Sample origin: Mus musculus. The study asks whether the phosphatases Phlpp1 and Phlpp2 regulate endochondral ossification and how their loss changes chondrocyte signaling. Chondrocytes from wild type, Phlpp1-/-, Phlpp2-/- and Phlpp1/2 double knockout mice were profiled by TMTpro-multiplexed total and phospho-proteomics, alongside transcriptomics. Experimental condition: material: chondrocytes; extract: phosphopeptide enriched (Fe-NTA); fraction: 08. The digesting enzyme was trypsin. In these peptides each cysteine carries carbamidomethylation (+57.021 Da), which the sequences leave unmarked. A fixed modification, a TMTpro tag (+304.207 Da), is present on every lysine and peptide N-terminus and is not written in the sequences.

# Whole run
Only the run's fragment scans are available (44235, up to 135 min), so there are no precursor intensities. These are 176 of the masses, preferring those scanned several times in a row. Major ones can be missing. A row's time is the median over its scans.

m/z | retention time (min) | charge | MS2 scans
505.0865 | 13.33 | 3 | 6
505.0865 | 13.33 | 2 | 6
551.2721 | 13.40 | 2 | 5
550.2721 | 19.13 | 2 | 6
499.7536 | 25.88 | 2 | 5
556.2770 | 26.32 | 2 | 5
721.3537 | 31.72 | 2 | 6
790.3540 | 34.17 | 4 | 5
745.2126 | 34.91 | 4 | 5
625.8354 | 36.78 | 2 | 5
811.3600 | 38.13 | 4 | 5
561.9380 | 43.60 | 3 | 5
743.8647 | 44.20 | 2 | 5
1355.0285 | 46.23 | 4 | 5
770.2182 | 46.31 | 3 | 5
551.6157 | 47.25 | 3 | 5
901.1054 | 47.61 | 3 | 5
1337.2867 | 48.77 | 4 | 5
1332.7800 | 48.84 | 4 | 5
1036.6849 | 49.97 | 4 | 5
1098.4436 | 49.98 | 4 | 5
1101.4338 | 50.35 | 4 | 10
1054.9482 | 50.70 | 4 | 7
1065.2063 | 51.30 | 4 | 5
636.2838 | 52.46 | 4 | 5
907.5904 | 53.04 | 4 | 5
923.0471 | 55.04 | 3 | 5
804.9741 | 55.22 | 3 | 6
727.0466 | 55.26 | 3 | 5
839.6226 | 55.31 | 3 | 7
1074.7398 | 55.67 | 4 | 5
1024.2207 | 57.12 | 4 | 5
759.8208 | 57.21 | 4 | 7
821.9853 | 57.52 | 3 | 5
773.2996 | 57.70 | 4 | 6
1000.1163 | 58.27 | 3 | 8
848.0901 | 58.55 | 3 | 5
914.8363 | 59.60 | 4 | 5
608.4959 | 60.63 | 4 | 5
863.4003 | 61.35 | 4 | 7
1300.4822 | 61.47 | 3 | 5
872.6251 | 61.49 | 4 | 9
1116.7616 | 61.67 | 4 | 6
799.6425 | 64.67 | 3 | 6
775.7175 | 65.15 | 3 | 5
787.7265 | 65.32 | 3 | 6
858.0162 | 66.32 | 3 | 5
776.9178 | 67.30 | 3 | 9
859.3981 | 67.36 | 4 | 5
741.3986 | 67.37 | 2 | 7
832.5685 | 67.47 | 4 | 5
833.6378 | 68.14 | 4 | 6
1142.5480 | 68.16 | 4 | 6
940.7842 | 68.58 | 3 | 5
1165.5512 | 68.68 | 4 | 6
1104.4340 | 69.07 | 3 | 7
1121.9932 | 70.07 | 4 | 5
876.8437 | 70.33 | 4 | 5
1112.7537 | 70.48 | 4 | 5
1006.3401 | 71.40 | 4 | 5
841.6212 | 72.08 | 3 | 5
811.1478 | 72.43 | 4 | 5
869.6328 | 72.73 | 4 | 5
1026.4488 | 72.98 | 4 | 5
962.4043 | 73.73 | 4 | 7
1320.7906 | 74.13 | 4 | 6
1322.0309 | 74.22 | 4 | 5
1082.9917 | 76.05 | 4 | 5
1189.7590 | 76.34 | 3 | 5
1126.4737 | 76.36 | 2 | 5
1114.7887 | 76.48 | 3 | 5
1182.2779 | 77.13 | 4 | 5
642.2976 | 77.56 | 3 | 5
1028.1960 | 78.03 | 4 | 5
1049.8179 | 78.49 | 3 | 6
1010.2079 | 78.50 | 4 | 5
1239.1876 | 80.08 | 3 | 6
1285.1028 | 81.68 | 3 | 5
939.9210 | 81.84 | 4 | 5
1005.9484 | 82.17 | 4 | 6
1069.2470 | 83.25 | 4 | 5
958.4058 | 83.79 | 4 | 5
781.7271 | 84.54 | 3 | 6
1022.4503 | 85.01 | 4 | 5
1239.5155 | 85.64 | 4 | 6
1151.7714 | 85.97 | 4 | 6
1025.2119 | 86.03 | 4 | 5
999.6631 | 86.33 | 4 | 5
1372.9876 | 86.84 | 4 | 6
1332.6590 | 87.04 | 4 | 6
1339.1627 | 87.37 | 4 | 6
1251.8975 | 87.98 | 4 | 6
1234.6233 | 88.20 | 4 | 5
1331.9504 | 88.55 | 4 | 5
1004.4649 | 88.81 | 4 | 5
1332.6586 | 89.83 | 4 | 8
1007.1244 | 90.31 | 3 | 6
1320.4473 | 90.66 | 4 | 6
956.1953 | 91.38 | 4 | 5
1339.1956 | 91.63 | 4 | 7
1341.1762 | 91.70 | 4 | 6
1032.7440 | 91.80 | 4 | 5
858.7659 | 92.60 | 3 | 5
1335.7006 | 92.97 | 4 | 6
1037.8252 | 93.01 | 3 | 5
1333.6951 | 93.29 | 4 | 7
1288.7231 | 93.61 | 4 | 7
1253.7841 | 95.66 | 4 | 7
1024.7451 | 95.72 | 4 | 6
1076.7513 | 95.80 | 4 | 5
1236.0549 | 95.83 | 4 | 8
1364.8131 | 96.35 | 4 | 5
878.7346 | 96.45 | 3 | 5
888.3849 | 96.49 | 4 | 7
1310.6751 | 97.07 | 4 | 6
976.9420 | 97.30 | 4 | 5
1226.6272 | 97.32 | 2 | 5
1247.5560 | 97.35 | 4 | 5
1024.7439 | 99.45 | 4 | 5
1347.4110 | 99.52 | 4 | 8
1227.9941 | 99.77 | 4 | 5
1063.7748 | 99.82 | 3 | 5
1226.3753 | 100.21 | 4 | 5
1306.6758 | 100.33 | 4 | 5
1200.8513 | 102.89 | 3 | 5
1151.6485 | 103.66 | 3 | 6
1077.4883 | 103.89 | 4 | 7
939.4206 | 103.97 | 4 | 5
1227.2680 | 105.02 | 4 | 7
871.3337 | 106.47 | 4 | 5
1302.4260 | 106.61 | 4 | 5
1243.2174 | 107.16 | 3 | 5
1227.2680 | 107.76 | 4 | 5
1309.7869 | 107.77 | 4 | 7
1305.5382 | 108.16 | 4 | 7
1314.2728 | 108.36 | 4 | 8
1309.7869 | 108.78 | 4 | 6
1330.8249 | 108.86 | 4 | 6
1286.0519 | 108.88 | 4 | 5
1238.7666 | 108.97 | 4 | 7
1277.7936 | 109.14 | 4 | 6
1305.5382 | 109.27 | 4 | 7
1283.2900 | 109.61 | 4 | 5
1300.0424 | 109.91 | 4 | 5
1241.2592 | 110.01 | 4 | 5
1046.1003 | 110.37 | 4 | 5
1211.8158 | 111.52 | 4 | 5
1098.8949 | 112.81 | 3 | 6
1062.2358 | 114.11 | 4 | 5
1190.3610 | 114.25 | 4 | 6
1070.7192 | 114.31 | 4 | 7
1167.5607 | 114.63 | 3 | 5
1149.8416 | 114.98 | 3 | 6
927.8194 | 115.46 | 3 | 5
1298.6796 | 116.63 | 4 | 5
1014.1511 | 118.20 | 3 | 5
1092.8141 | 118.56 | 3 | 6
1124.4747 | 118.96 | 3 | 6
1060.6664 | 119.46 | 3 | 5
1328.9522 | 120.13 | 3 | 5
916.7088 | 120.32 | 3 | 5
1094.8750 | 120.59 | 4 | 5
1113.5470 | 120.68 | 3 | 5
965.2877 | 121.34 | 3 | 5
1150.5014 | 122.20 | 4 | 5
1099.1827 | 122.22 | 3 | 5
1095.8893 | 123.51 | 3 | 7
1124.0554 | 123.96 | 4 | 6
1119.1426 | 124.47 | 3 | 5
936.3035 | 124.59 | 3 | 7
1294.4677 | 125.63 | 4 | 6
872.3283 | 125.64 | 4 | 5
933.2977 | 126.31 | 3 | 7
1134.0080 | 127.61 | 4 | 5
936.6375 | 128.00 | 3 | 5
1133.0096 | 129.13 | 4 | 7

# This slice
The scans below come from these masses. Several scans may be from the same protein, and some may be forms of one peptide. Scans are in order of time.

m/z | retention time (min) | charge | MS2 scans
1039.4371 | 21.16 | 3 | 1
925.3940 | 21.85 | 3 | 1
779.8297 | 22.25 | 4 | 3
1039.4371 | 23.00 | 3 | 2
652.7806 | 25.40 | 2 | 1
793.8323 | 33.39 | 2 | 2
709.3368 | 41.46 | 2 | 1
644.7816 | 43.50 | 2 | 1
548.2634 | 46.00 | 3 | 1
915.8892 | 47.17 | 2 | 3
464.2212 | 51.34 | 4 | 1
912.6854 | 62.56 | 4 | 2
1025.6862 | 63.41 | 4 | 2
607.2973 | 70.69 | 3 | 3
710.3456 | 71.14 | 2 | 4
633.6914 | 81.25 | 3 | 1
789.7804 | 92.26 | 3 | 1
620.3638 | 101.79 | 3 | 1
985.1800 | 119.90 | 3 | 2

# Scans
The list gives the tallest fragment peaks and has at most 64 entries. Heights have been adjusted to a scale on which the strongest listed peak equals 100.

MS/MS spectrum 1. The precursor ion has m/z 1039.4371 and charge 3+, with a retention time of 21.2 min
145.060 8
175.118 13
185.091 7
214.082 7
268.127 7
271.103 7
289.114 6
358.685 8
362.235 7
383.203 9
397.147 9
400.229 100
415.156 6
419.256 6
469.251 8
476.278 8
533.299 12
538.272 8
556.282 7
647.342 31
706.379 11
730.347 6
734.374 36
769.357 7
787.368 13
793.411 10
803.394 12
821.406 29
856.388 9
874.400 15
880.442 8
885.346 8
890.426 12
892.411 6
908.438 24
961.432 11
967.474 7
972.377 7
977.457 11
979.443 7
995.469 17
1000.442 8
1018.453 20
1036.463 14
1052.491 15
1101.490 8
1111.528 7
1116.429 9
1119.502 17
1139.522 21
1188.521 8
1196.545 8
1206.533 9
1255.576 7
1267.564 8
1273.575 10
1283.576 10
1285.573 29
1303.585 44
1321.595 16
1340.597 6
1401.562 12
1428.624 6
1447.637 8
Assignments: 175.12 is y1 +R | 400.23 is y4 +PGA | 885.35 is y9 | 972.38 is y10 +S | 1116.43 is y12 +GS | 1401.56 is y15 +PST | 362.24 is b1 +G | 419.26 is b2 +G | 476.28 is b3 +G | 533.30 is b4 +G | 647.34 is b5 +N | 734.37 is b6 +S | 821.41 is b7 +S | 908.44 is b8 +S | 995.47 is b9 +S | 1052.49 is b10 +G | 1139.52 is b11 +S | 1196.55 is b12 +G | 1283.58 is b13 +S | 1340.60 is b14 +G | 383.20 is y4-NH3 | 469.25 is y5-H3PO4 | 556.28 is y6-H3PO4 | 730.35 is y8-H3PO4 | 787.37 is y9-H3PO4 | 874.40 is y10-H3PO4 | 961.43 is y11-H3PO4 | 1018.45 is y12-H3PO4 | 1119.50 is y13-H3PO4 | 1206.53 is y14-H3PO4 | 1303.59 is y15-H3PO4 | 1447.64 is y17-H3PO4 | 803.39 is b7-H2O | 890.43 is b8-H2O | 977.46 is b9-H2O | 706.38 is a6 | 793.41 is a7 | 880.44 is a8 | 967.47 is a9 | 1111.53 is a11 | 1255.58 is a13 | 145.06 is internal SG | 185.09 is internal SP | 271.10 is internal NSS-H2O | 289.11 is internal NSS
First choice: GGGGNSSSSGSGSGSGSGSPSTGSSGSSSS[+79.9663]PGAR, probability 0.95
Protein: Aspartyl/asparaginyl beta-hydroxylase (Asph, Q8BSY0)

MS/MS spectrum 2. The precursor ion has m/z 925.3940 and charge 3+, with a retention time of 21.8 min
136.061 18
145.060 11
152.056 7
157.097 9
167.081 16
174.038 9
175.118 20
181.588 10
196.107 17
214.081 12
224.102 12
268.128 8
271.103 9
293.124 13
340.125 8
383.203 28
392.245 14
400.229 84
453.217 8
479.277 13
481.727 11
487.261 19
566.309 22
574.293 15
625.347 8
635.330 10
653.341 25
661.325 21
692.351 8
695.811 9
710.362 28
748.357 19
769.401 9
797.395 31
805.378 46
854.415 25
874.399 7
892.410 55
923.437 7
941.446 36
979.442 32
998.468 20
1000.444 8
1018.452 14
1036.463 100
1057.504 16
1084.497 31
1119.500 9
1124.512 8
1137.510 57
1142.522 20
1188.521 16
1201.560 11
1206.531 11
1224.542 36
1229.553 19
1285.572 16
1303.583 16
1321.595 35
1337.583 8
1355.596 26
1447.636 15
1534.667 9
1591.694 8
Against scan 1, the neutral mass is about 342.13 Da lighter. Recurring here: scan 1's y1 and y4. Shifted by that mass: that scan's b6 to 392.25 (b1 here), b7 to 479.28 (b2 here), b8 to 566.31 (b3 here), b9 to 653.34 (b4 here), b10 to 710.36 (b5 here).
Assignments: 175.12 is y1 +R | 400.23 is y4 +PGA | 487.26 is y5 +S | 574.29 is y6 +S | 661.33 is y7 +S | 748.36 is y8 +S | 805.38 is y9 +G | 892.41 is y10 +S | 979.44 is y11 +S | 1036.46 is y12 +G | 1137.51 is y13 +T | 1224.54 is y14 +S | 1321.60 is y15 +P | 392.25 is b1 +S | 479.28 is b2 +S | 566.31 is b3 +S | 653.34 is b4 +S | 710.36 is b5 +G | 797.40 is b6 +S | 854.42 is b7 +G | 941.45 is b8 +S | 998.47 is b9 +G | 1142.52 is b11 +SG | 1229.55 is b12 +S | 383.20 is y4-NH3 | 874.40 is y10-H2O | 1018.45 is y12-H2O | 1119.50 is y13-H2O | 1206.53 is y14-H2O | 1303.58 is y15-H2O | 695.81 is y16-H3PO4²⁺ | 1447.64 is y17-H3PO4 | 1534.67 is y18-H3PO4 | 1591.69 is y19-H3PO4 | 635.33 is b4-H2O | 692.35 is b5-H2O | 923.44 is b8-H2O | 1124.51 is b11-H2O | 1355.60 is b14-H3PO4 | 625.35 is a4 | 769.40 is a6 | 1201.56 is a12 | 145.06 is internal SG
First choice: SSSSGSGSGSGSGS[+79.9663]PSTGSSGSSSSPGAR, probability 0.98
Protein: Aspartyl/asparaginyl beta-hydroxylase (Asph, Q8BSY0)

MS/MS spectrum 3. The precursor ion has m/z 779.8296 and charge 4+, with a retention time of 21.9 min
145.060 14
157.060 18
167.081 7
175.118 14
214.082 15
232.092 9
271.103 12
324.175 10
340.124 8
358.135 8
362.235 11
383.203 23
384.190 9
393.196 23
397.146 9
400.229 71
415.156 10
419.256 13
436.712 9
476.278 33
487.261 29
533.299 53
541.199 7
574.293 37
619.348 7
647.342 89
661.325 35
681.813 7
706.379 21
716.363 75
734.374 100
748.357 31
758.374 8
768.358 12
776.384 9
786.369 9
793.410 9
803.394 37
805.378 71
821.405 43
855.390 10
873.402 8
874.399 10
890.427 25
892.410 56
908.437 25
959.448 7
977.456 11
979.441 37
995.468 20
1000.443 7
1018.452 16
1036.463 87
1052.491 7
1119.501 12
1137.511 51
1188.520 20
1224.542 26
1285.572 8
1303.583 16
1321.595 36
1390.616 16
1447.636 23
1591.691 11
Same neutral mass as scan 1, at another charge. A modification may sit on another residue here, which would move the fragments between the two sites. The peaks in common include scan 1's b5, b6, b7, b8, b9, b10, y1 and y4.
Assignments: 175.12 is y1 +R | 400.23 is y4 +PGA | 487.26 is y5 +S | 574.29 is y6 +S | 661.33 is y7 +S | 748.36 is y8 +S | 805.38 is y9 +G | 892.41 is y10 +S | 979.44 is y11 +S | 1036.46 is y12 +G | 1137.51 is y13 +T | 1224.54 is y14 +S | 1321.60 is y15 +P | 362.24 is b1 +G | 419.26 is b2 +G | 476.28 is b3 +G | 533.30 is b4 +G | 647.34 is b5 +N | 734.37 is b6 +S | 821.41 is b7 +S | 908.44 is b8 +S | 995.47 is b9 +S | 1052.49 is b10 +G | 383.20 is y4-NH3 | 874.40 is y10-H2O | 1018.45 is y12-H2O | 1119.50 is y13-H2O | 1303.58 is y15-H2O | 1390.62 is y16-H3PO4 | 1447.64 is y17-H3PO4 | 1591.69 is y19-H3PO4 | 716.36 is b6-H2O | 803.39 is b7-H2O | 890.43 is b8-H2O | 977.46 is b9-H2O | 619.35 is a5 | 706.38 is a6 | 793.41 is a7 | 145.06 is internal SG | 214.08 is internal SSG-H2O | 232.09 is internal SSG
First choice: GGGGNSSSSGSGSGSGSGS[+79.9663]PSTGSSGSSSSPGAR, probability 0.75 / GGGGNSSSSGS[+79.9663]GSGSGSGSPSTGSSGSSSSPGAR, probability 0.10
These differ only in where the modification sits.
Protein: Aspartyl/asparaginyl beta-hydroxylase (Asph, Q8BSY0)

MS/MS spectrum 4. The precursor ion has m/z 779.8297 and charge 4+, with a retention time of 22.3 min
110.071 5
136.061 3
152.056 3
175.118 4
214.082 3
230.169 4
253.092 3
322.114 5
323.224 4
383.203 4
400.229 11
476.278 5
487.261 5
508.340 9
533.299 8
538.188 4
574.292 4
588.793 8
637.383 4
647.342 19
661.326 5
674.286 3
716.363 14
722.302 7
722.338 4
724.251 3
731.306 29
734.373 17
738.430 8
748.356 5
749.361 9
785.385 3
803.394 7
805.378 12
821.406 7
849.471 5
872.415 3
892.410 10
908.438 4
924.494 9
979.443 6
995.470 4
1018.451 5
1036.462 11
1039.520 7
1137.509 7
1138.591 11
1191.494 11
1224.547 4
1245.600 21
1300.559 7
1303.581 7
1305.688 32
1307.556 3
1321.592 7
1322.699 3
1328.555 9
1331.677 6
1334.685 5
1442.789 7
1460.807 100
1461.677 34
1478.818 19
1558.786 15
Assignments: 175.12 is y1 +R | 400.23 is y4 +PGA | 487.26 is y5 +S | 574.29 is y6 +S | 661.33 is y7 +S | 748.36 is y8 +S | 805.38 is y9 +G | 892.41 is y10 +S | 979.44 is y11 +S | 1036.46 is y12 +G | 1137.51 is y13 +T | 1224.55 is y14 +S | 1321.59 is y15 +P | 476.28 is b3 +GGG | 533.30 is b4 +G | 647.34 is b5 +N | 734.37 is b6 +S | 821.41 is b7 +S | 908.44 is b8 +S | 995.47 is b9 +S | 383.20 is y4-NH3 | 1018.45 is y12-H2O | 1303.58 is y15-H2O | 716.36 is b6-H2O | 803.39 is b7-H2O
First choice: GGGGNSSSSGSGSGSGSGS[+79.9663]PSTGSSGSSSSPGAR, probability 0.45 / GGGGNSSSSGS[+79.9663]GSGSGSGSPSTGSSGSSSSPGAR, probability 0.15 / GGGGNSSSSGSGS[+79.9663]GSGSGSPSTGSSGSSSSPGAR, probability 0.10 / GGGGNSSSSGSGSGSGS[+79.9663]GSPSTGSSGSSSSPGAR, probability 0.10
These differ only in where the modification sits.
Protein: Aspartyl/asparaginyl beta-hydroxylase (Asph, Q8BSY0)

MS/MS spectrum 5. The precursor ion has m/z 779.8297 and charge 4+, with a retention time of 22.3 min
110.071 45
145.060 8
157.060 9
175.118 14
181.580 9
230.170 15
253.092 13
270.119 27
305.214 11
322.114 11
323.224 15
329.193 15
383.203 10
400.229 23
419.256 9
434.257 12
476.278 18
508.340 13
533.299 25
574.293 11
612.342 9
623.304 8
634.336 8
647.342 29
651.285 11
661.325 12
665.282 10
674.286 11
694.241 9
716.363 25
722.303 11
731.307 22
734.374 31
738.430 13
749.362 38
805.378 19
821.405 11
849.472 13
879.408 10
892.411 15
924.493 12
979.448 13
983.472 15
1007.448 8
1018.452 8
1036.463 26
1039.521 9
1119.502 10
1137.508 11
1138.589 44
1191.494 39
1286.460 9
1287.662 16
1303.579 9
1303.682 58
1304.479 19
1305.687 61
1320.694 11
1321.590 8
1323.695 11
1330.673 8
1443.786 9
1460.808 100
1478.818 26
Assignments: 175.12 is y1 +R | 400.23 is y4 +PGA | 574.29 is y6 +SS | 661.33 is y7 +S | 805.38 is y9 +GS | 892.41 is y10 +S | 979.45 is y11 +S | 1036.46 is y12 +G | 1137.51 is y13 +T | 1321.59 is y15 +PS | 419.26 is b2 +GG | 476.28 is b3 +G | 533.30 is b4 +G | 647.34 is b5 +N | 734.37 is b6 +S | 821.41 is b7 +S | 383.20 is y4-NH3 | 1018.45 is y12-H2O | 1119.50 is y13-H2O | 1303.58 is y15-H2O | 716.36 is b6-H2O | 305.21 is cleaved tag
First choice: GGGGNSSS[+79.9663]SGSGSGSGSGSPSTGSSGSSSSPGAR, probability 0.35 / GGGGNSSSS[+79.9663]GSGSGSGSGSPSTGSSGSSSSPGAR, probability 0.15 / GGGGNSSSSGSGSGSGSGS[+79.9663]PSTGSSGSSSSPGAR, probability 0.10 / GGGGNSSSSGS[+79.9663]GSGSGSGSPSTGSSGSSSSPGAR, probability 0.10
These differ only in where the modification sits.
Protein: Aspartyl/asparaginyl beta-hydroxylase (Asph, Q8BSY0), if the peptide is right

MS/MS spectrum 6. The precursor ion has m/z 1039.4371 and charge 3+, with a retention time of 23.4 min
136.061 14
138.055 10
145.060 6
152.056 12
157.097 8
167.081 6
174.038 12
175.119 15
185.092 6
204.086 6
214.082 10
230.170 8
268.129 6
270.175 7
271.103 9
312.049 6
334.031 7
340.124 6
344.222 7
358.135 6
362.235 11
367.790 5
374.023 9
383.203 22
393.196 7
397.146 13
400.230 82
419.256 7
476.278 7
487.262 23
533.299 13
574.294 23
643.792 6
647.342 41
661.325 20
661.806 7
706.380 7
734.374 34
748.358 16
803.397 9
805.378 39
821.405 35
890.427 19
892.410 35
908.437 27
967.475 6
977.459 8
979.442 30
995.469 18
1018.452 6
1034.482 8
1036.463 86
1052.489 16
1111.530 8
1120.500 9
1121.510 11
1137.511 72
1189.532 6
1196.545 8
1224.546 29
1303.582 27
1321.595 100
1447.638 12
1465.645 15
Assignments: 175.12 is y1 +R | 400.23 is y4 +PGA | 487.26 is y5 +S | 574.29 is y6 +S | 661.33 is y7 +S | 748.36 is y8 +S | 805.38 is y9 +G | 892.41 is y10 +S | 979.44 is y11 +S | 1036.46 is y12 +G | 1137.51 is y13 +T | 1224.55 is y14 +S | 1321.60 is y15 +P | 1465.65 is y17 +GS | 362.24 is b1 +G | 419.26 is b2 +G | 476.28 is b3 +G | 533.30 is b4 +G | 647.34 is b5 +N | 734.37 is b6 +S | 821.41 is b7 +S | 908.44 is b8 +S | 995.47 is b9 +S | 1052.49 is b10 +G | 1196.55 is b12 +SG | 383.20 is y4-NH3 | 1018.45 is y12-H2O | 1303.58 is y15-H2O | 1447.64 is y17-H2O | 803.40 is b7-H2O | 890.43 is b8-H2O | 977.46 is b9-H2O | 1034.48 is b10-H2O | 1121.51 is b11-H2O | 706.38 is a6 | 967.48 is a9 | 145.06 is internal SG | 157.10 is internal SP-CO | 167.08 is internal SP-H2O | 185.09 is internal SP
First choice: GGGGNSSSSGSGS[+79.9663]GSGSGSPSTGSSGSSSSPGAR, probability 0.30 / GGGGNSSSSGSGSGSGSGS[+79.9663]PSTGSSGSSSSPGAR, probability 0.30 / GGGGNSSSSGSGSGSGS[+79.9663]GSPSTGSSGSSSSPGAR, probability 0.15 / GGGGNSSSSGSGSGS[+79.9663]GSGSPSTGSSGSSSSPGAR, probability 0.15
These differ only in where the modification sits.
Protein: Aspartyl/asparaginyl beta-hydroxylase (Asph, Q8BSY0)

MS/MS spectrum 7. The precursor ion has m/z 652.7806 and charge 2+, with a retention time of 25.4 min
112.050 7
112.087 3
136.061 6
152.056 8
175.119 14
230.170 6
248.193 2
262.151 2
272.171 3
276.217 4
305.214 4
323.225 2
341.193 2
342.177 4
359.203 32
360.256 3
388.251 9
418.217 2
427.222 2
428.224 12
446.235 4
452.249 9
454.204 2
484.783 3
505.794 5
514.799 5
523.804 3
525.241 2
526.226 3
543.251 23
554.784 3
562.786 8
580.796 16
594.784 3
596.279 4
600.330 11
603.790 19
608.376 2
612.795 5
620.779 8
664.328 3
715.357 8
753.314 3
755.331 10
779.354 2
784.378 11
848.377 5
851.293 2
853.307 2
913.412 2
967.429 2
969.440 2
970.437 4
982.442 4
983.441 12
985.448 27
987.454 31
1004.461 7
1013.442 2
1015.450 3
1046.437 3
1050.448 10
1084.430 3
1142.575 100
Assignments: 175.12 is y1 +R | 262.15 is y2 +S | 359.20 is y3 +P | 853.31 is y7 | 452.25 is b1 +M[+15.9949] | 664.33 is b3 +PD | 779.35 is b4 +D | 341.19 is y3-H2O | 342.18 is y3-NH3 | 428.22 is y4-H3PO4 | 543.25 is y5-H3PO4 | 755.33 is y7-H3PO4 | 600.33 is b3-CH4SO | 715.36 is b4-CH4SO | 848.38 is b5-H3PO4 | 603.79 is precursor-H3PO4²⁺ | 620.78 is precursor-CH4SO²⁺ | 112.09 is Imm-R-NH3 | 305.21 is cleaved tag
First choice: M[+15.9949]PDDS[+79.9663]PSR, probability 0.99
Protein: DNA topoisomerase 2-binding protein 1 (Topbp1, Q6ZQF0)

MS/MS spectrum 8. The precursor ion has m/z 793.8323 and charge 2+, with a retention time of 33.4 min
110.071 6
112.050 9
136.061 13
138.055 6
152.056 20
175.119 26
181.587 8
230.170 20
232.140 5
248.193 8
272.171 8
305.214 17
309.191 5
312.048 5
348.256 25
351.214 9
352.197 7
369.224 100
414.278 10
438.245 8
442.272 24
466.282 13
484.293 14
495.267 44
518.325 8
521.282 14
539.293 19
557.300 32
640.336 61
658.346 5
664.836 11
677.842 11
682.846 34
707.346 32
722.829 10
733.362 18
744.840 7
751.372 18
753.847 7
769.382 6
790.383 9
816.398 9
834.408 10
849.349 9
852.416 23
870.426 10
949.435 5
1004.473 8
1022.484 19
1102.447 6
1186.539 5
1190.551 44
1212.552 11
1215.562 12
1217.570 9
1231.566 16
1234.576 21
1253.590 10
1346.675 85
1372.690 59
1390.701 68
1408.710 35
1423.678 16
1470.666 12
Assignments: 175.12 is y1 +R | 272.17 is y2 +P | 369.22 is y3 +P | 849.35 is y7 | 442.27 is b1 +H | 557.30 is b2 +D | 351.21 is y3-H2O | 352.20 is y3-NH3 | 438.25 is y4-H3PO4 | 751.37 is y7-H3PO4 | 539.29 is b2-H2O | 640.34 is b3-H3PO4 | 852.42 is b5-H3PO4 | 414.28 is a1 | 744.84 is precursor-H3PO4²⁺ | 110.07 is Imm-H | 305.21 is cleaved tag
First choice: HDT[+79.9663]PDTS[+79.9663]PPR, probability 0.98
Protein: BUD13 homolog (Bud13, Q8R149)

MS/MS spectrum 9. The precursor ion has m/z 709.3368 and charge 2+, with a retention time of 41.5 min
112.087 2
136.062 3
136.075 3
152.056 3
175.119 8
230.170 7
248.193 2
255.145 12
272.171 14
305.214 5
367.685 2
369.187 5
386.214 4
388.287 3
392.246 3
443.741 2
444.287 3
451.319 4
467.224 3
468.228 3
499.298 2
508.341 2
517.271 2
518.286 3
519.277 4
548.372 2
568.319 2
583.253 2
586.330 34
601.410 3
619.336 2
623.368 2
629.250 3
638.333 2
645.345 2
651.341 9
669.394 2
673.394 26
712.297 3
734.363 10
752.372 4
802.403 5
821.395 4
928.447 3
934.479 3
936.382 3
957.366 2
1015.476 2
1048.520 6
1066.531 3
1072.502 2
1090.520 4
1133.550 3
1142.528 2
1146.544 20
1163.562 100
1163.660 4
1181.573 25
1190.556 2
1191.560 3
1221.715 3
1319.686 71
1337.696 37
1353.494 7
Assignments: 175.12 is y1 +R | 272.17 is y2 +P | 386.21 is y3 +N | 499.30 is y4 +L | 586.33 is y5 +S | 802.40 is y7 +TD | 392.25 is b1 +S | 255.15 is y2-NH3 | 369.19 is y3-NH3 | 568.32 is y5-H2O | 928.45 is y9-H3PO4 | 518.29 is b3-H3PO4 | 619.34 is b4-H3PO4 | 734.36 is b5-H3PO4 | 821.40 is b6-H3PO4 | 934.48 is b7-H3PO4 | 1048.52 is b8-H3PO4 | 112.09 is Imm-R-NH3 | 305.21 is cleaved tag
First choice: SGS[+79.9663]TDSLNPR, probability 0.95
Protein: Conserved oligomeric Golgi complex subunit 3 (Cog3, Q8CI04)

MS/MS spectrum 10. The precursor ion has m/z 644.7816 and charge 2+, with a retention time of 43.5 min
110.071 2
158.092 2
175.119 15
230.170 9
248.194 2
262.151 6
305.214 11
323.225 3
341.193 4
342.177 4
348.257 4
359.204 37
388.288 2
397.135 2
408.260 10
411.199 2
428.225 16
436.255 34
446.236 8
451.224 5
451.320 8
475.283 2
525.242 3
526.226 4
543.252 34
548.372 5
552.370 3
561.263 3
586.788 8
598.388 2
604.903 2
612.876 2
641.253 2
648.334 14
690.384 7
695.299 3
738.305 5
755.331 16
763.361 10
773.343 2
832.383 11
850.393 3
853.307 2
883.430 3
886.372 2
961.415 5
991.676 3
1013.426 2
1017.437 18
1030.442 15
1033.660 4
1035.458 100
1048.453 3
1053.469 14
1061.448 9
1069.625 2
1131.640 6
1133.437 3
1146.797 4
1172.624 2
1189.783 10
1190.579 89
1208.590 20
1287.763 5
Compared with scan 7, the neutral mass is about 16.00 Da lighter. Recurring here: scan 7's y1, y2, y3 and y7. Moved by the same mass: scan 7's b1 to 436.26, b3 to 648.33, b4 to 763.36.
Assignments: 175.12 is y1 +R | 262.15 is y2 +S | 359.20 is y3 +P | 853.31 is y7 | 436.26 is b1 +M | 648.33 is b3 +PD | 763.36 is b4 +D | 158.09 is y1-NH3 | 341.19 is y3-H2O | 342.18 is y3-NH3 | 428.23 is y4-H3PO4 | 543.25 is y5-H3PO4 | 755.33 is y7-H3PO4 | 832.38 is b5-H3PO4 | 408.26 is a1 | 305.21 is cleaved tag
First choice: MPDDS[+79.9663]PSR, probability 0.99
Protein: DNA topoisomerase 2-binding protein 1 (Topbp1, Q6ZQF0)

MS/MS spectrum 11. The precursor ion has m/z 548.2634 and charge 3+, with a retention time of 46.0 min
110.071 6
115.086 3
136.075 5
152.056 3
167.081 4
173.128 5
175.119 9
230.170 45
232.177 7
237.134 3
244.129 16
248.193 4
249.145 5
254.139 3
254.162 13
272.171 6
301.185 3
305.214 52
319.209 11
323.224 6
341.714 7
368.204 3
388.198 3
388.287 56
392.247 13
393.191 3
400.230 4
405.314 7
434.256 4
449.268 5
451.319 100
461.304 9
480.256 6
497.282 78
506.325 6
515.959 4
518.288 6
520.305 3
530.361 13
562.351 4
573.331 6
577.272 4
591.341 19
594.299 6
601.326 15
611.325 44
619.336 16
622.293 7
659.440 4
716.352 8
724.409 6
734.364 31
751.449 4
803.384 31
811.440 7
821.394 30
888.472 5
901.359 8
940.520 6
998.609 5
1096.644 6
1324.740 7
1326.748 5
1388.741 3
Against scan 9, this peptide measures about 225.11 Da heavier. The peaks in common include scan 9's b1. Shifted by that mass: that scan's y1 to 400.23 (y3 here), y2 to 497.28 (y4 here), y3 to 611.33 (y5 here), y4 to 724.41 (y6 here), y5 to 811.44 (y7 here).
Assignments: 244.13 is y2 +PQ | 400.23 is y3 +R | 497.28 is y4 +P | 249.15 is y4²⁺ | 611.33 is y5 +N | 724.41 is y6 +L | 811.44 is y7 +S | 392.25 is b1 +S | 449.27 is b2 +G | 480.26 is y4-NH3 | 594.30 is y5-NH3 | 518.29 is b3-H3PO4 | 619.34 is b4-H3PO4 | 734.36 is b5-H3PO4 | 821.39 is b6-H3PO4 | 901.36 is b6-H2O | 368.20 is internal NPR | 305.21 is cleaved tag
First choice: SGS[+79.9663]TDSLNPRPQ, probability 0.70 / SGST[+79.9663]DSLNPRPQ, probability 0.25
These differ only in where the modification sits.
Protein: Conserved oligomeric Golgi complex subunit 3 (Cog3, Q8CI04)

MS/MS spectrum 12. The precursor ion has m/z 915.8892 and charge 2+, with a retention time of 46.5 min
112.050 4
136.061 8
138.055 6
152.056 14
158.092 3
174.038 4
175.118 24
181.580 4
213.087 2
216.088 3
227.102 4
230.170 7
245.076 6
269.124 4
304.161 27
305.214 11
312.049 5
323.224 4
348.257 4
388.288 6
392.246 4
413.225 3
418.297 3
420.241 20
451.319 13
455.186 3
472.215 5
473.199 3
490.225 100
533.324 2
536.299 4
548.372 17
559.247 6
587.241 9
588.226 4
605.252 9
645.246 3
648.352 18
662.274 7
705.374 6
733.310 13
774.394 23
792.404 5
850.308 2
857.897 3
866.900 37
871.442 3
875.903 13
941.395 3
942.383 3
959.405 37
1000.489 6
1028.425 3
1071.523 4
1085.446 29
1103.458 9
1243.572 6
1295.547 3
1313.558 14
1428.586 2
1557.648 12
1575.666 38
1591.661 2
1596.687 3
Assignments: 175.12 is y1 +R | 304.16 is y2 +E | 490.23 is y4 +GE | 605.25 is y5 +D | 662.27 is y6 +G | 733.31 is y7 +A | 959.41 is y9 +PE | 420.24 is b1 +D | 533.32 is b2 +L | 648.35 is b3 +D | 705.37 is b4 +G | 158.09 is y1-NH3 | 472.22 is y4-H2O | 473.20 is y4-NH3 | 587.24 is y5-H2O | 588.23 is y5-NH3 | 645.25 is y6-NH3 | 941.40 is y9-H2O | 942.38 is y9-NH3 | 1028.43 is y10-H3PO4 | 1085.45 is y11-H3PO4 | 1313.56 is y13-H3PO4 | 774.39 is b5-H3PO4 | 871.44 is b6-H3PO4 | 1000.49 is b7-H3PO4 | 1071.52 is b8-H3PO4 | 1243.57 is b10-H3PO4 | 392.25 is a1 | 866.90 is precursor-H3PO4²⁺ | 227.10 is internal PE | 305.21 is cleaved tag
First choice: DLDGS[+79.9663]PEAGDGEER, probability 0.99
Protein: Box C/D snoRNA protein 1 (Znhit6, Q3UFB2)

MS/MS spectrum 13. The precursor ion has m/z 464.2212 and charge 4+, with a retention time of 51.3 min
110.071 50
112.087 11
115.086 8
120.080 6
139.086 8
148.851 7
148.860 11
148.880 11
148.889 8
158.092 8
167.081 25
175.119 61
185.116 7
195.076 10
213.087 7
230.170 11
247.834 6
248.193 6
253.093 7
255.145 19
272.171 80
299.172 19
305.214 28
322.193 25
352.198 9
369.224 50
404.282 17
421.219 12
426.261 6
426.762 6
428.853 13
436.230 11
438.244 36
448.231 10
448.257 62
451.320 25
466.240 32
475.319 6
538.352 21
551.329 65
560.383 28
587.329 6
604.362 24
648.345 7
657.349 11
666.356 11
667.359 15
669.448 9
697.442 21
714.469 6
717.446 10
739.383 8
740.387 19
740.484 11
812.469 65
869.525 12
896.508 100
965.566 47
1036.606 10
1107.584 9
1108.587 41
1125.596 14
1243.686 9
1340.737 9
Assignments: 175.12 is y1 +R | 272.17 is y2 +P | 369.22 is y3 +P | 185.12 is y3²⁺ | 404.28 is b1 +V | 560.38 is b2 +R | 697.44 is b3 +H | 812.47 is b4 +D | 158.09 is y1-NH3 | 255.15 is y2-NH3 | 352.20 is y3-NH3 | 438.24 is y4-H3PO4 | 551.33 is y5-H3PO4 | 666.36 is y6-H3PO4 | 448.26 is b5-H3PO4²⁺ | 1107.58 is b7-H3PO4 | 669.45 is a3 | 213.09 is internal PD | 253.09 is internal HD | 110.07 is Imm-H | 112.09 is Imm-R-NH3 | 305.21 is cleaved tag
First choice: VRHDT[+79.9663]PDLS[+79.9663]PPR, probability 0.99
Protein: BUD13 homolog (Bud13, Q8R149)

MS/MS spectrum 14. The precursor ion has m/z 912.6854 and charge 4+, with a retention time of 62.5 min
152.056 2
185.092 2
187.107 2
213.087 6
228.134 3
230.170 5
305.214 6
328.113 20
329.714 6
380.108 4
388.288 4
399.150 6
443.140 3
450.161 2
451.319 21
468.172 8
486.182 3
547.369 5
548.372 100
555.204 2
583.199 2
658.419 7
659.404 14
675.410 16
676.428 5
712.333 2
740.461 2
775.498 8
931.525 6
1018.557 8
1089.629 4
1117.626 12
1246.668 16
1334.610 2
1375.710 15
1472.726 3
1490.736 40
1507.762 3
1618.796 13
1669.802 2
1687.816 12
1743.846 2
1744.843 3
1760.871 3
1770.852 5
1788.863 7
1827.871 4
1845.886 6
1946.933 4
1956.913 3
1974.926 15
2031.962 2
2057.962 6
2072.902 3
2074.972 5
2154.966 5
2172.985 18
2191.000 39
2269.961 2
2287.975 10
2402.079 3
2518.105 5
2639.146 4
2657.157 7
Assignments: 451.32 is y1 +K | 548.37 is y2 +P | 676.43 is y3 +Q | 775.50 is y4 +V | 675.41 is b3 +RVD | 931.53 is b5 +QQ | 1018.56 is b6 +S | 1117.63 is b7 +V | 1246.67 is b8 +E | 1375.71 is b9 +E | 1490.74 is b10 +D | 1618.80 is b11 +Q | 2072.90 is b15 | 658.42 is y3-H2O | 659.40 is y3-NH3 | 1744.84 is y14-NH3 | 1472.73 is b10-H2O | 1687.82 is b12-H3PO4 | 1788.86 is b13-H3PO4 | 1845.89 is b14-H3PO4 | 1974.93 is b15-H3PO4 | 2191.00 is b17-H3PO4 | 2518.11 is b20-H3PO4 | 1089.63 is a7 | 185.09 is internal DP-CO | 187.11 is internal SV | 213.09 is internal DP | 228.13 is internal VQ | 328.11 is internal DPD | 399.15 is internal PDDA | 443.14 is internal DPDD | 486.18 is internal PDDAS | 305.21 is cleaved tag
First choice: RVDQQSVEEDQS[+79.9663]TGETDPDDASVVQPK, probability 0.85 / RVDQQSVEEDQST[+79.9663]GETDPDDASVVQPK, probability 0.15
These differ only in where the modification sits.
Protein: Zinc finger protein 654 (Znf654, Q9DAU9)

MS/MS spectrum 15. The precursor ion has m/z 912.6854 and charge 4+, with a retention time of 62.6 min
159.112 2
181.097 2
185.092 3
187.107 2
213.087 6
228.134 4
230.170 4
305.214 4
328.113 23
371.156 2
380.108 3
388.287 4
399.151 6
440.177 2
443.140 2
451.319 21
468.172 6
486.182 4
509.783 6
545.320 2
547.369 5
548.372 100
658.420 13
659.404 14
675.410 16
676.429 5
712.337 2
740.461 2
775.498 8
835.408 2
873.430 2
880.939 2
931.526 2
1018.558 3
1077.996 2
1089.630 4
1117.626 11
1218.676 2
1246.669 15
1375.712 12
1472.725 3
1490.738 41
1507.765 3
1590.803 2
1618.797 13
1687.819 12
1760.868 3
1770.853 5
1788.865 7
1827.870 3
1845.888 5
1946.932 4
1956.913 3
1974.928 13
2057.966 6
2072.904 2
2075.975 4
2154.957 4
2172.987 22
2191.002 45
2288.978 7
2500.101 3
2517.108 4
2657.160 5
The same precursor as scan 14 and at about the same time. Shared peaks include scan 14's b9, b10, b11, b15, y1, y2, y3 and y4.
Assignments: 451.32 is y1 +K | 548.37 is y2 +P | 676.43 is y3 +Q | 775.50 is y4 +V | 675.41 is b3 +RVD | 931.53 is b5 +QQ | 1018.56 is b6 +S | 509.78 is b6²⁺ | 1117.63 is b7 +V | 1246.67 is b8 +E | 1375.71 is b9 +E | 1490.74 is b10 +D | 1618.80 is b11 +Q | 2072.90 is b15 | 2288.98 is b17 +TD | 658.42 is y3-H2O | 659.40 is y3-NH3 | 1472.73 is b10-H2O | 1687.82 is b12-H3PO4 | 1788.87 is b13-H3PO4 | 1845.89 is b14-H3PO4 | 1974.93 is b15-H3PO4 | 2075.98 is b16-H3PO4 | 2191.00 is b17-H3PO4 | 1089.63 is a7 | 1218.68 is a8 | 1590.80 is a11 | 159.11 is internal SV-CO | 185.09 is internal DP-CO | 187.11 is internal SV | 213.09 is internal DP | 228.13 is internal VQ | 328.11 is internal DPD | 399.15 is internal PDDA | 443.14 is internal DPDD | 486.18 is internal PDDAS | 305.21 is cleaved tag
First choice: RVDQQSVEEDQS[+79.9663]TGETDPDDASVVQPK, probability 0.85 / RVDQQSVEEDQST[+79.9663]GETDPDDASVVQPK, probability 0.15
These differ only in where the modification sits.
Protein: Zinc finger protein 654 (Znf654, Q9DAU9)

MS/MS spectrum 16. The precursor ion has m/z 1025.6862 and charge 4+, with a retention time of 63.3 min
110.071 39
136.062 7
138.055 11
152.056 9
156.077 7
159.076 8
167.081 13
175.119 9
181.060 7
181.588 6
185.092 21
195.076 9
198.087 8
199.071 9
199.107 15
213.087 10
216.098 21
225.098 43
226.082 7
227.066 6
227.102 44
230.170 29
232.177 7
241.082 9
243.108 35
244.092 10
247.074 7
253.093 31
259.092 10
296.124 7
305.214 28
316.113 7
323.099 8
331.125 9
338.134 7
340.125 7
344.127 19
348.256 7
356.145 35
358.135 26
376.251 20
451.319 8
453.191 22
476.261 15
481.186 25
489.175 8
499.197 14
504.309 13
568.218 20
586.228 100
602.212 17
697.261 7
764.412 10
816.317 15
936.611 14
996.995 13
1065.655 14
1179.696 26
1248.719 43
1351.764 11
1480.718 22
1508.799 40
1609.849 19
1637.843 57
Assignments: 243.11 is y2 +HS | 358.14 is y3 +D | 489.18 is y4 +M | 586.23 is y5 +P | 816.32 is y7 +TE | 376.25 is b1 +A | 504.31 is b2 +Q | 936.61 is b3 +K | 1065.66 is b4 +E | 1179.70 is b5 +N | 225.10 is y2-H2O | 340.13 is y3-H2O | 568.22 is y5-H2O | 697.26 is y6-H2O | 1248.72 is b6-H3PO4 | 1508.80 is b8-H3PO4 | 1637.84 is b9-H3PO4 | 997.00 is b12-H3PO4²⁺ | 348.26 is a1 | 198.09 is internal SQ-H2O | 199.11 is internal EP-CO | 216.10 is internal SQ | 226.08 is internal EN-H2O | 227.10 is internal EP | 241.08 is internal EE-H2O | 244.09 is internal EN | 247.07 is internal MD | 253.09 is internal DH | 259.09 is internal EE | 316.11 is internal DAE | 331.13 is internal DSQ | 338.13 is internal EEP-H2O | 344.13 is internal PMD | 356.15 is internal EEP | 481.19 is internal PMDH | 602.21 is internal PEEMD | 110.07 is Imm-H | 305.21 is cleaved tag
First choice: AQKENS[+79.9663]MEEPEEMDSQDAETTNTTEPMDHS, probability 0.90
Protein: Deubiquitinating protein VCPIP1 (Vcpip1, Q8CDG3)

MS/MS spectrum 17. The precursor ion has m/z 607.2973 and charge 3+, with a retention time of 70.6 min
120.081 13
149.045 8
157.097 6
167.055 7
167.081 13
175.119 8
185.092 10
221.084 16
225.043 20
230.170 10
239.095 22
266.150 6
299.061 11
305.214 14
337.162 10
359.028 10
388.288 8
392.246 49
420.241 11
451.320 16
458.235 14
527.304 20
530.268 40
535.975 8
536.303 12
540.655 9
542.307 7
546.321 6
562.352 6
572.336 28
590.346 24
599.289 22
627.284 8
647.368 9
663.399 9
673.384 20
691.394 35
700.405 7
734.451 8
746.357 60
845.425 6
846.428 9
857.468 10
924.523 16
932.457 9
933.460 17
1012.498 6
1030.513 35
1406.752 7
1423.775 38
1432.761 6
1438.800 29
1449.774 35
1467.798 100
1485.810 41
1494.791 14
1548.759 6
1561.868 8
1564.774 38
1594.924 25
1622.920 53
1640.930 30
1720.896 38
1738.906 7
Assignments: 175.12 is y1 +R | 530.27 is y5 | 392.25 is b1 +S | 590.35 is b3 +PT | 691.39 is b4 +T | 599.29 is y6-H3PO4 | 746.36 is y7-H3PO4 | 845.43 is y8-H3PO4 | 932.46 is y9-H3PO4 | 572.34 is b3-H2O | 673.38 is b4-H2O | 857.47 is b6-H2O | 562.35 is a3 | 663.40 is a4 | 120.08 is Imm-F | 305.21 is cleaved tag | 846.43 is y8-H3PO4 isotope | 933.46 is y9-H3PO4 isotope
First choice: SPTTPSVFS[+79.9663]PSGNR isolated at M+2, probability 0.99
Protein: Negative elongation factor A (Nelfa, Q8BG30)

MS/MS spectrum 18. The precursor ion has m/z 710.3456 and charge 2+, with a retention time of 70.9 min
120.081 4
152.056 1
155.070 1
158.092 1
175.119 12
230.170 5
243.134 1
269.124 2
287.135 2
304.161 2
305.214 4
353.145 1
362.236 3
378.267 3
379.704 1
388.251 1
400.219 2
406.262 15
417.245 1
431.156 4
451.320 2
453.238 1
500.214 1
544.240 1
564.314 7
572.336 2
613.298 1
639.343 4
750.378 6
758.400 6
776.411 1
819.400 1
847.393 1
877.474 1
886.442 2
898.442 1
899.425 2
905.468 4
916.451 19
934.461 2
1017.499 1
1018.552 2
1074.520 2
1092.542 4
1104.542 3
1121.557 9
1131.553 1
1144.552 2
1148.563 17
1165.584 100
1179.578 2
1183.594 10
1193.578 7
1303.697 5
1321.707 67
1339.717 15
Assignments: 175.12 is y1 +R | 304.16 is y2 +E | 417.25 is y3 +L | 564.31 is y4 +F | 750.38 is y6 +GE | 406.26 is b1 +T | 158.09 is y1-NH3 | 287.14 is y2-NH3 | 400.22 is y3-NH3 | 819.40 is y7-H3PO4 | 916.45 is y8-H3PO4 | 572.34 is b3-H3PO4 | 758.40 is b5-H3PO4 | 905.47 is b6-H3PO4 | 1018.55 is b7-H3PO4 | 378.27 is a1 | 120.08 is Imm-F | 305.21 is cleaved tag
First choice: TPS[+79.9663]GEFLER, probability 0.95
Protein: FAS-associated factor 1 (Faf1, P54731)

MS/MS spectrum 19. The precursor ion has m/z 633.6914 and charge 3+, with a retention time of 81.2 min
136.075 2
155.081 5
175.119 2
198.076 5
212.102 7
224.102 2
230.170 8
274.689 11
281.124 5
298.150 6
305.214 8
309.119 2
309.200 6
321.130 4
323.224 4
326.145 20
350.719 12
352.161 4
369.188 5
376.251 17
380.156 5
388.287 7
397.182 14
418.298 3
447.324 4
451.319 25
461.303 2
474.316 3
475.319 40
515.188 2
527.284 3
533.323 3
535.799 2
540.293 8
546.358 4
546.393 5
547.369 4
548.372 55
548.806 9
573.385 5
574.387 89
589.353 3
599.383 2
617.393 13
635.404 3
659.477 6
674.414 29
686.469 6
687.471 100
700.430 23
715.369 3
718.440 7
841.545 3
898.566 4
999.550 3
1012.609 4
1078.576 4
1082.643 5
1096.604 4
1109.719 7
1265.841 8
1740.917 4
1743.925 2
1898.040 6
Assignments: 451.32 is y1 +K | 548.37 is y2 +P | 274.69 is y2²⁺ | 715.37 is y3 +S[+79.9663] | 376.25 is b1 +A | 475.32 is b2 +V | 574.39 is b3 +V | 687.47 is b4 +L | 841.55 is b6 +PG | 898.57 is b7 +G | 1012.61 is b8 +N | 617.39 is y3-H3PO4 | 309.20 is y3-H3PO4²⁺ | 718.44 is y4-H3PO4 | 447.32 is a2 | 546.39 is a3 | 659.48 is a4 | 155.08 is internal PG | 212.10 is internal PGG | 326.15 is internal PGGN | 397.18 is internal PGGNA | 305.21 is cleaved tag
First choice: AVVLPGGNATS[+79.9663]PK, probability 0.99
Protein: Zinc finger protein 687 (Znf687, Q9D2D7)

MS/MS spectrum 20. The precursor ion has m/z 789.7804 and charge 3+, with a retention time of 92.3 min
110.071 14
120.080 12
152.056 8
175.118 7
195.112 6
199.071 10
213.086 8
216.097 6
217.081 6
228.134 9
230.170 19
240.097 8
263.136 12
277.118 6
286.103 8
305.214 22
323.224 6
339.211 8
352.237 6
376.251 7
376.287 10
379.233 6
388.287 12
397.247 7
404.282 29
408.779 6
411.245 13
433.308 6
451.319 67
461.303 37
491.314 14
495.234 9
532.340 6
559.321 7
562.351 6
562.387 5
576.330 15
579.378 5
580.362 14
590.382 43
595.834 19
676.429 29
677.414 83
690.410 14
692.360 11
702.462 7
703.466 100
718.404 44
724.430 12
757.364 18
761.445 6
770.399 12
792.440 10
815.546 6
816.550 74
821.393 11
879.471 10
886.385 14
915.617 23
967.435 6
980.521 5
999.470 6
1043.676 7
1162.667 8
Assignments: 451.32 is y1 +K | 580.36 is y2 +E | 677.41 is y3 +P | 339.21 is y3²⁺ | 792.44 is y4 +D | 879.47 is y5 +S | 980.52 is y6 +T | 404.28 is b1 +V | 491.31 is b2 +S | 590.38 is b3 +V | 703.47 is b4 +L | 816.55 is b5 +I | 915.62 is b6 +V | 1043.68 is b7 +Q | 433.31 is y1-H2O | 562.35 is y2-H2O | 376.29 is a1 | 562.39 is a3 | 199.07 is internal TD-H2O | 213.09 is internal DP | 217.08 is internal TD | 228.13 is internal VQ | 305.21 is cleaved tag
First choice: VSVLIVQQTDTSDPEK, probability 0.99
Protein: Ran GTPase-activating protein 1 (Rangap1, P46061)

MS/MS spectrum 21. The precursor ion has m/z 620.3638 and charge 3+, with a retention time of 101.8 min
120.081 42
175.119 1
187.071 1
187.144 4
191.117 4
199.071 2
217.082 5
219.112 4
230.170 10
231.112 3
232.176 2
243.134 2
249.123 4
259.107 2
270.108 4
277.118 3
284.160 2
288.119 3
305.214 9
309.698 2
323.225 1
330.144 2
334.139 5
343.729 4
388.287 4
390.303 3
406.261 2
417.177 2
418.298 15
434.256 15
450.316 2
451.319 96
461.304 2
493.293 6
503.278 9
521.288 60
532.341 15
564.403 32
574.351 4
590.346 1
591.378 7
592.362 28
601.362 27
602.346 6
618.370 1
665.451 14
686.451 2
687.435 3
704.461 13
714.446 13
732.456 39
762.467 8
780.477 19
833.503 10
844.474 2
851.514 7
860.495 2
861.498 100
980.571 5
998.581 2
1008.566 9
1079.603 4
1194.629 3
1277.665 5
Assignments: 451.32 is y1 +K | 564.40 is y2 +I | 665.45 is y3 +T | 780.48 is y4 +D | 851.51 is y5 +A | 998.58 is y6 +F | 418.30 is b1 +L | 532.34 is b2 +N | 732.46 is b4 +SI | 861.50 is b5 +E | 1008.57 is b6 +F | 1079.60 is b7 +A | 1194.63 is b8 +D | 762.47 is y4-H2O | 833.50 is y5-H2O | 980.57 is y6-H2O | 601.36 is b3-H2O | 602.35 is b3-NH3 | 714.45 is b4-H2O | 844.47 is b5-NH3 | 1277.67 is b9-H2O | 390.30 is a1 | 591.38 is a3 | 704.46 is a4 | 187.07 is internal AD | 191.12 is internal FA-CO | 199.07 is internal DT-H2O | 217.08 is internal DT | 219.11 is internal FA | 243.13 is internal IE | 249.12 is internal EF-CO | 259.11 is internal EF-H2O | 270.11 is internal ADT-H2O | 277.12 is internal EF | 288.12 is internal ADT | 334.14 is internal FAD | 120.08 is Imm-F | 305.21 is cleaved tag
First choice: LNSIEFADTIK, probability 0.99
Protein: Transferrin receptor protein 1 (Tfrc, Q62351)

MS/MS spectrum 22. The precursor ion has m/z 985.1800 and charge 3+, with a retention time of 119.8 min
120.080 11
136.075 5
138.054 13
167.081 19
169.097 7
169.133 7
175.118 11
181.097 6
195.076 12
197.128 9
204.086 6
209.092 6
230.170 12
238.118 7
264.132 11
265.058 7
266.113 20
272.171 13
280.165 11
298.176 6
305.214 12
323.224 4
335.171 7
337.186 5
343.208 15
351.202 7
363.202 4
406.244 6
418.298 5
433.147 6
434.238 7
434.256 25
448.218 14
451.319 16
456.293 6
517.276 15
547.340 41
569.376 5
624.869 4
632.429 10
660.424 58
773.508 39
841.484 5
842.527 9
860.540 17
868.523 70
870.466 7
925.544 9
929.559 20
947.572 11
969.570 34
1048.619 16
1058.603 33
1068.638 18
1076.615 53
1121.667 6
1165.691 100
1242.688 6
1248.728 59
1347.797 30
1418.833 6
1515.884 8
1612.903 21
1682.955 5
Assignments: 175.12 is y1 +R | 272.17 is y2 +P | 343.21 is y3 +A | 456.29 is y4 +I | 569.38 is y5 +L | 868.52 is y8 +PTT | 969.57 is y9 +T | 1068.64 is y10 +V | 1165.69 is y11 +P | 434.26 is b1 +E | 547.34 is b2 +L | 660.42 is b3 +I | 773.51 is b4 +L | 860.54 is b5 +S | 947.57 is b6 +S | 1076.62 is b7 +E | 1248.73 is y12-H3PO4 | 624.87 is y12-H3PO4²⁺ | 1347.80 is y13-H3PO4 | 1418.83 is y14-H3PO4 | 1515.88 is y15-H3PO4 | 842.53 is b5-H2O | 929.56 is b6-H2O | 1058.60 is b7-H2O | 1242.69 is b9-H3PO4 | 632.43 is a3 | 1048.62 is a7 | 169.10 is internal PA | 169.13 is internal PV-CO | 197.13 is internal PV | 265.06 is internal PS[+79.9663] | 280.17 is internal PVT-H2O | 298.18 is internal PVT | 433.15 is internal PS[+79.9663]PA | 305.21 is cleaved tag
First choice: ELILSSEPS[+79.9663]PAVT[+79.9663]PVTPTTLIAPR, probability 0.99
Protein: Sorting nexin-2 (Snx2, Q9CWK8)

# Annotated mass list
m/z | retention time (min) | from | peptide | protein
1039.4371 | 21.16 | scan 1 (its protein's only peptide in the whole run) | GGGGNSSSSGSGSGSGSGSPSTGSSGSSSS[+79.9663]PGAR | Asph (rests on one peptide)
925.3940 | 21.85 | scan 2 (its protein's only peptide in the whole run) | SSSSGSGSGSGSGS[+79.9663]PSTGSSGSSSSPGAR | Asph (rests on one peptide)
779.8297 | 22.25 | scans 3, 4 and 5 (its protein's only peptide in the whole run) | GGGGNSSSSGSGSGSGSGS[+79.9663]PSTGSSGSSSSPGAR (site uncertain) | Asph (rests on one peptide)
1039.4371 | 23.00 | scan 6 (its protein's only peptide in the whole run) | GGGGNSSSSGSGS[+79.9663]GSGSGSPSTGSSGSSSSPGAR (site uncertain) | Asph (rests on one peptide)
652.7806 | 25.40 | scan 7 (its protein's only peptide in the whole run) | M[+15.9949]PDDS[+79.9663]PSR | Topbp1 (rests on one peptide)
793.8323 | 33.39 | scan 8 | HDT[+79.9663]PDTS[+79.9663]PPR | Bud13
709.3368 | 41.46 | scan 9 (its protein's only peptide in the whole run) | SGS[+79.9663]TDSLNPR | Cog3 (rests on one peptide)
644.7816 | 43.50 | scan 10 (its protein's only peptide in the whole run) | MPDDS[+79.9663]PSR | Topbp1 (rests on one peptide)
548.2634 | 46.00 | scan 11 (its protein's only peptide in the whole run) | SGS[+79.9663]TDSLNPRPQ (site uncertain) | Cog3 (rests on one peptide)
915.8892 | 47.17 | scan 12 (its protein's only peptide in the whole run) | DLDGS[+79.9663]PEAGDGEER | Znhit6 (rests on one peptide)
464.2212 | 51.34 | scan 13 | VRHDT[+79.9663]PDLS[+79.9663]PPR | Bud13
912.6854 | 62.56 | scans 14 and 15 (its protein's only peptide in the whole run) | RVDQQSVEEDQS[+79.9663]TGETDPDDASVVQPK (site uncertain) | Znf654 (rests on one peptide)
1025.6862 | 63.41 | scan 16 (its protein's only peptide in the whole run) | AQKENS[+79.9663]MEEPEEMDSQDAETTNTTEPMDHS | Vcpip1 (rests on one peptide)
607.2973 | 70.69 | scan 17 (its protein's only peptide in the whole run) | SPTTPSVFS[+79.9663]PSGNR isolated at M+2 | Nelfa (rests on one peptide)
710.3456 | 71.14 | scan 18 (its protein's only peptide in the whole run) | TPS[+79.9663]GEFLER | Faf1 (rests on one peptide)
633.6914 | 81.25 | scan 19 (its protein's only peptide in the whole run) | AVVLPGGNATS[+79.9663]PK | Znf687 (rests on one peptide)
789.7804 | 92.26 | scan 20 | VSVLIVQQTDTSDPEK | Rangap1
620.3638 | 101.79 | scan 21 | LNSIEFADTIK | Tfrc
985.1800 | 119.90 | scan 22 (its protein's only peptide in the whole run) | ELILSSEPS[+79.9663]PAVT[+79.9663]PVTPTTLIAPR | Snx2 (rests on one peptide)

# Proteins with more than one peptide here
- Scans 1, 2, 3, 4 and 6: 2 peptides of Aspartyl/asparaginyl beta-hydroxylase (Asph, Q8BSY0). These scans cover residues 9-42 of its 741 residues. Scan 5 may belong here too.
- Scans 8 and 13: 2 peptides of BUD13 homolog (Bud13, Q8R149). These scans cover residues 129-138 and 192-203 of its 637 residues.
- Scans 9 and 11: 2 peptides of Conserved oligomeric Golgi complex subunit 3 (Cog3, Q8CI04). These scans cover residues 523-534 of its 820 residues.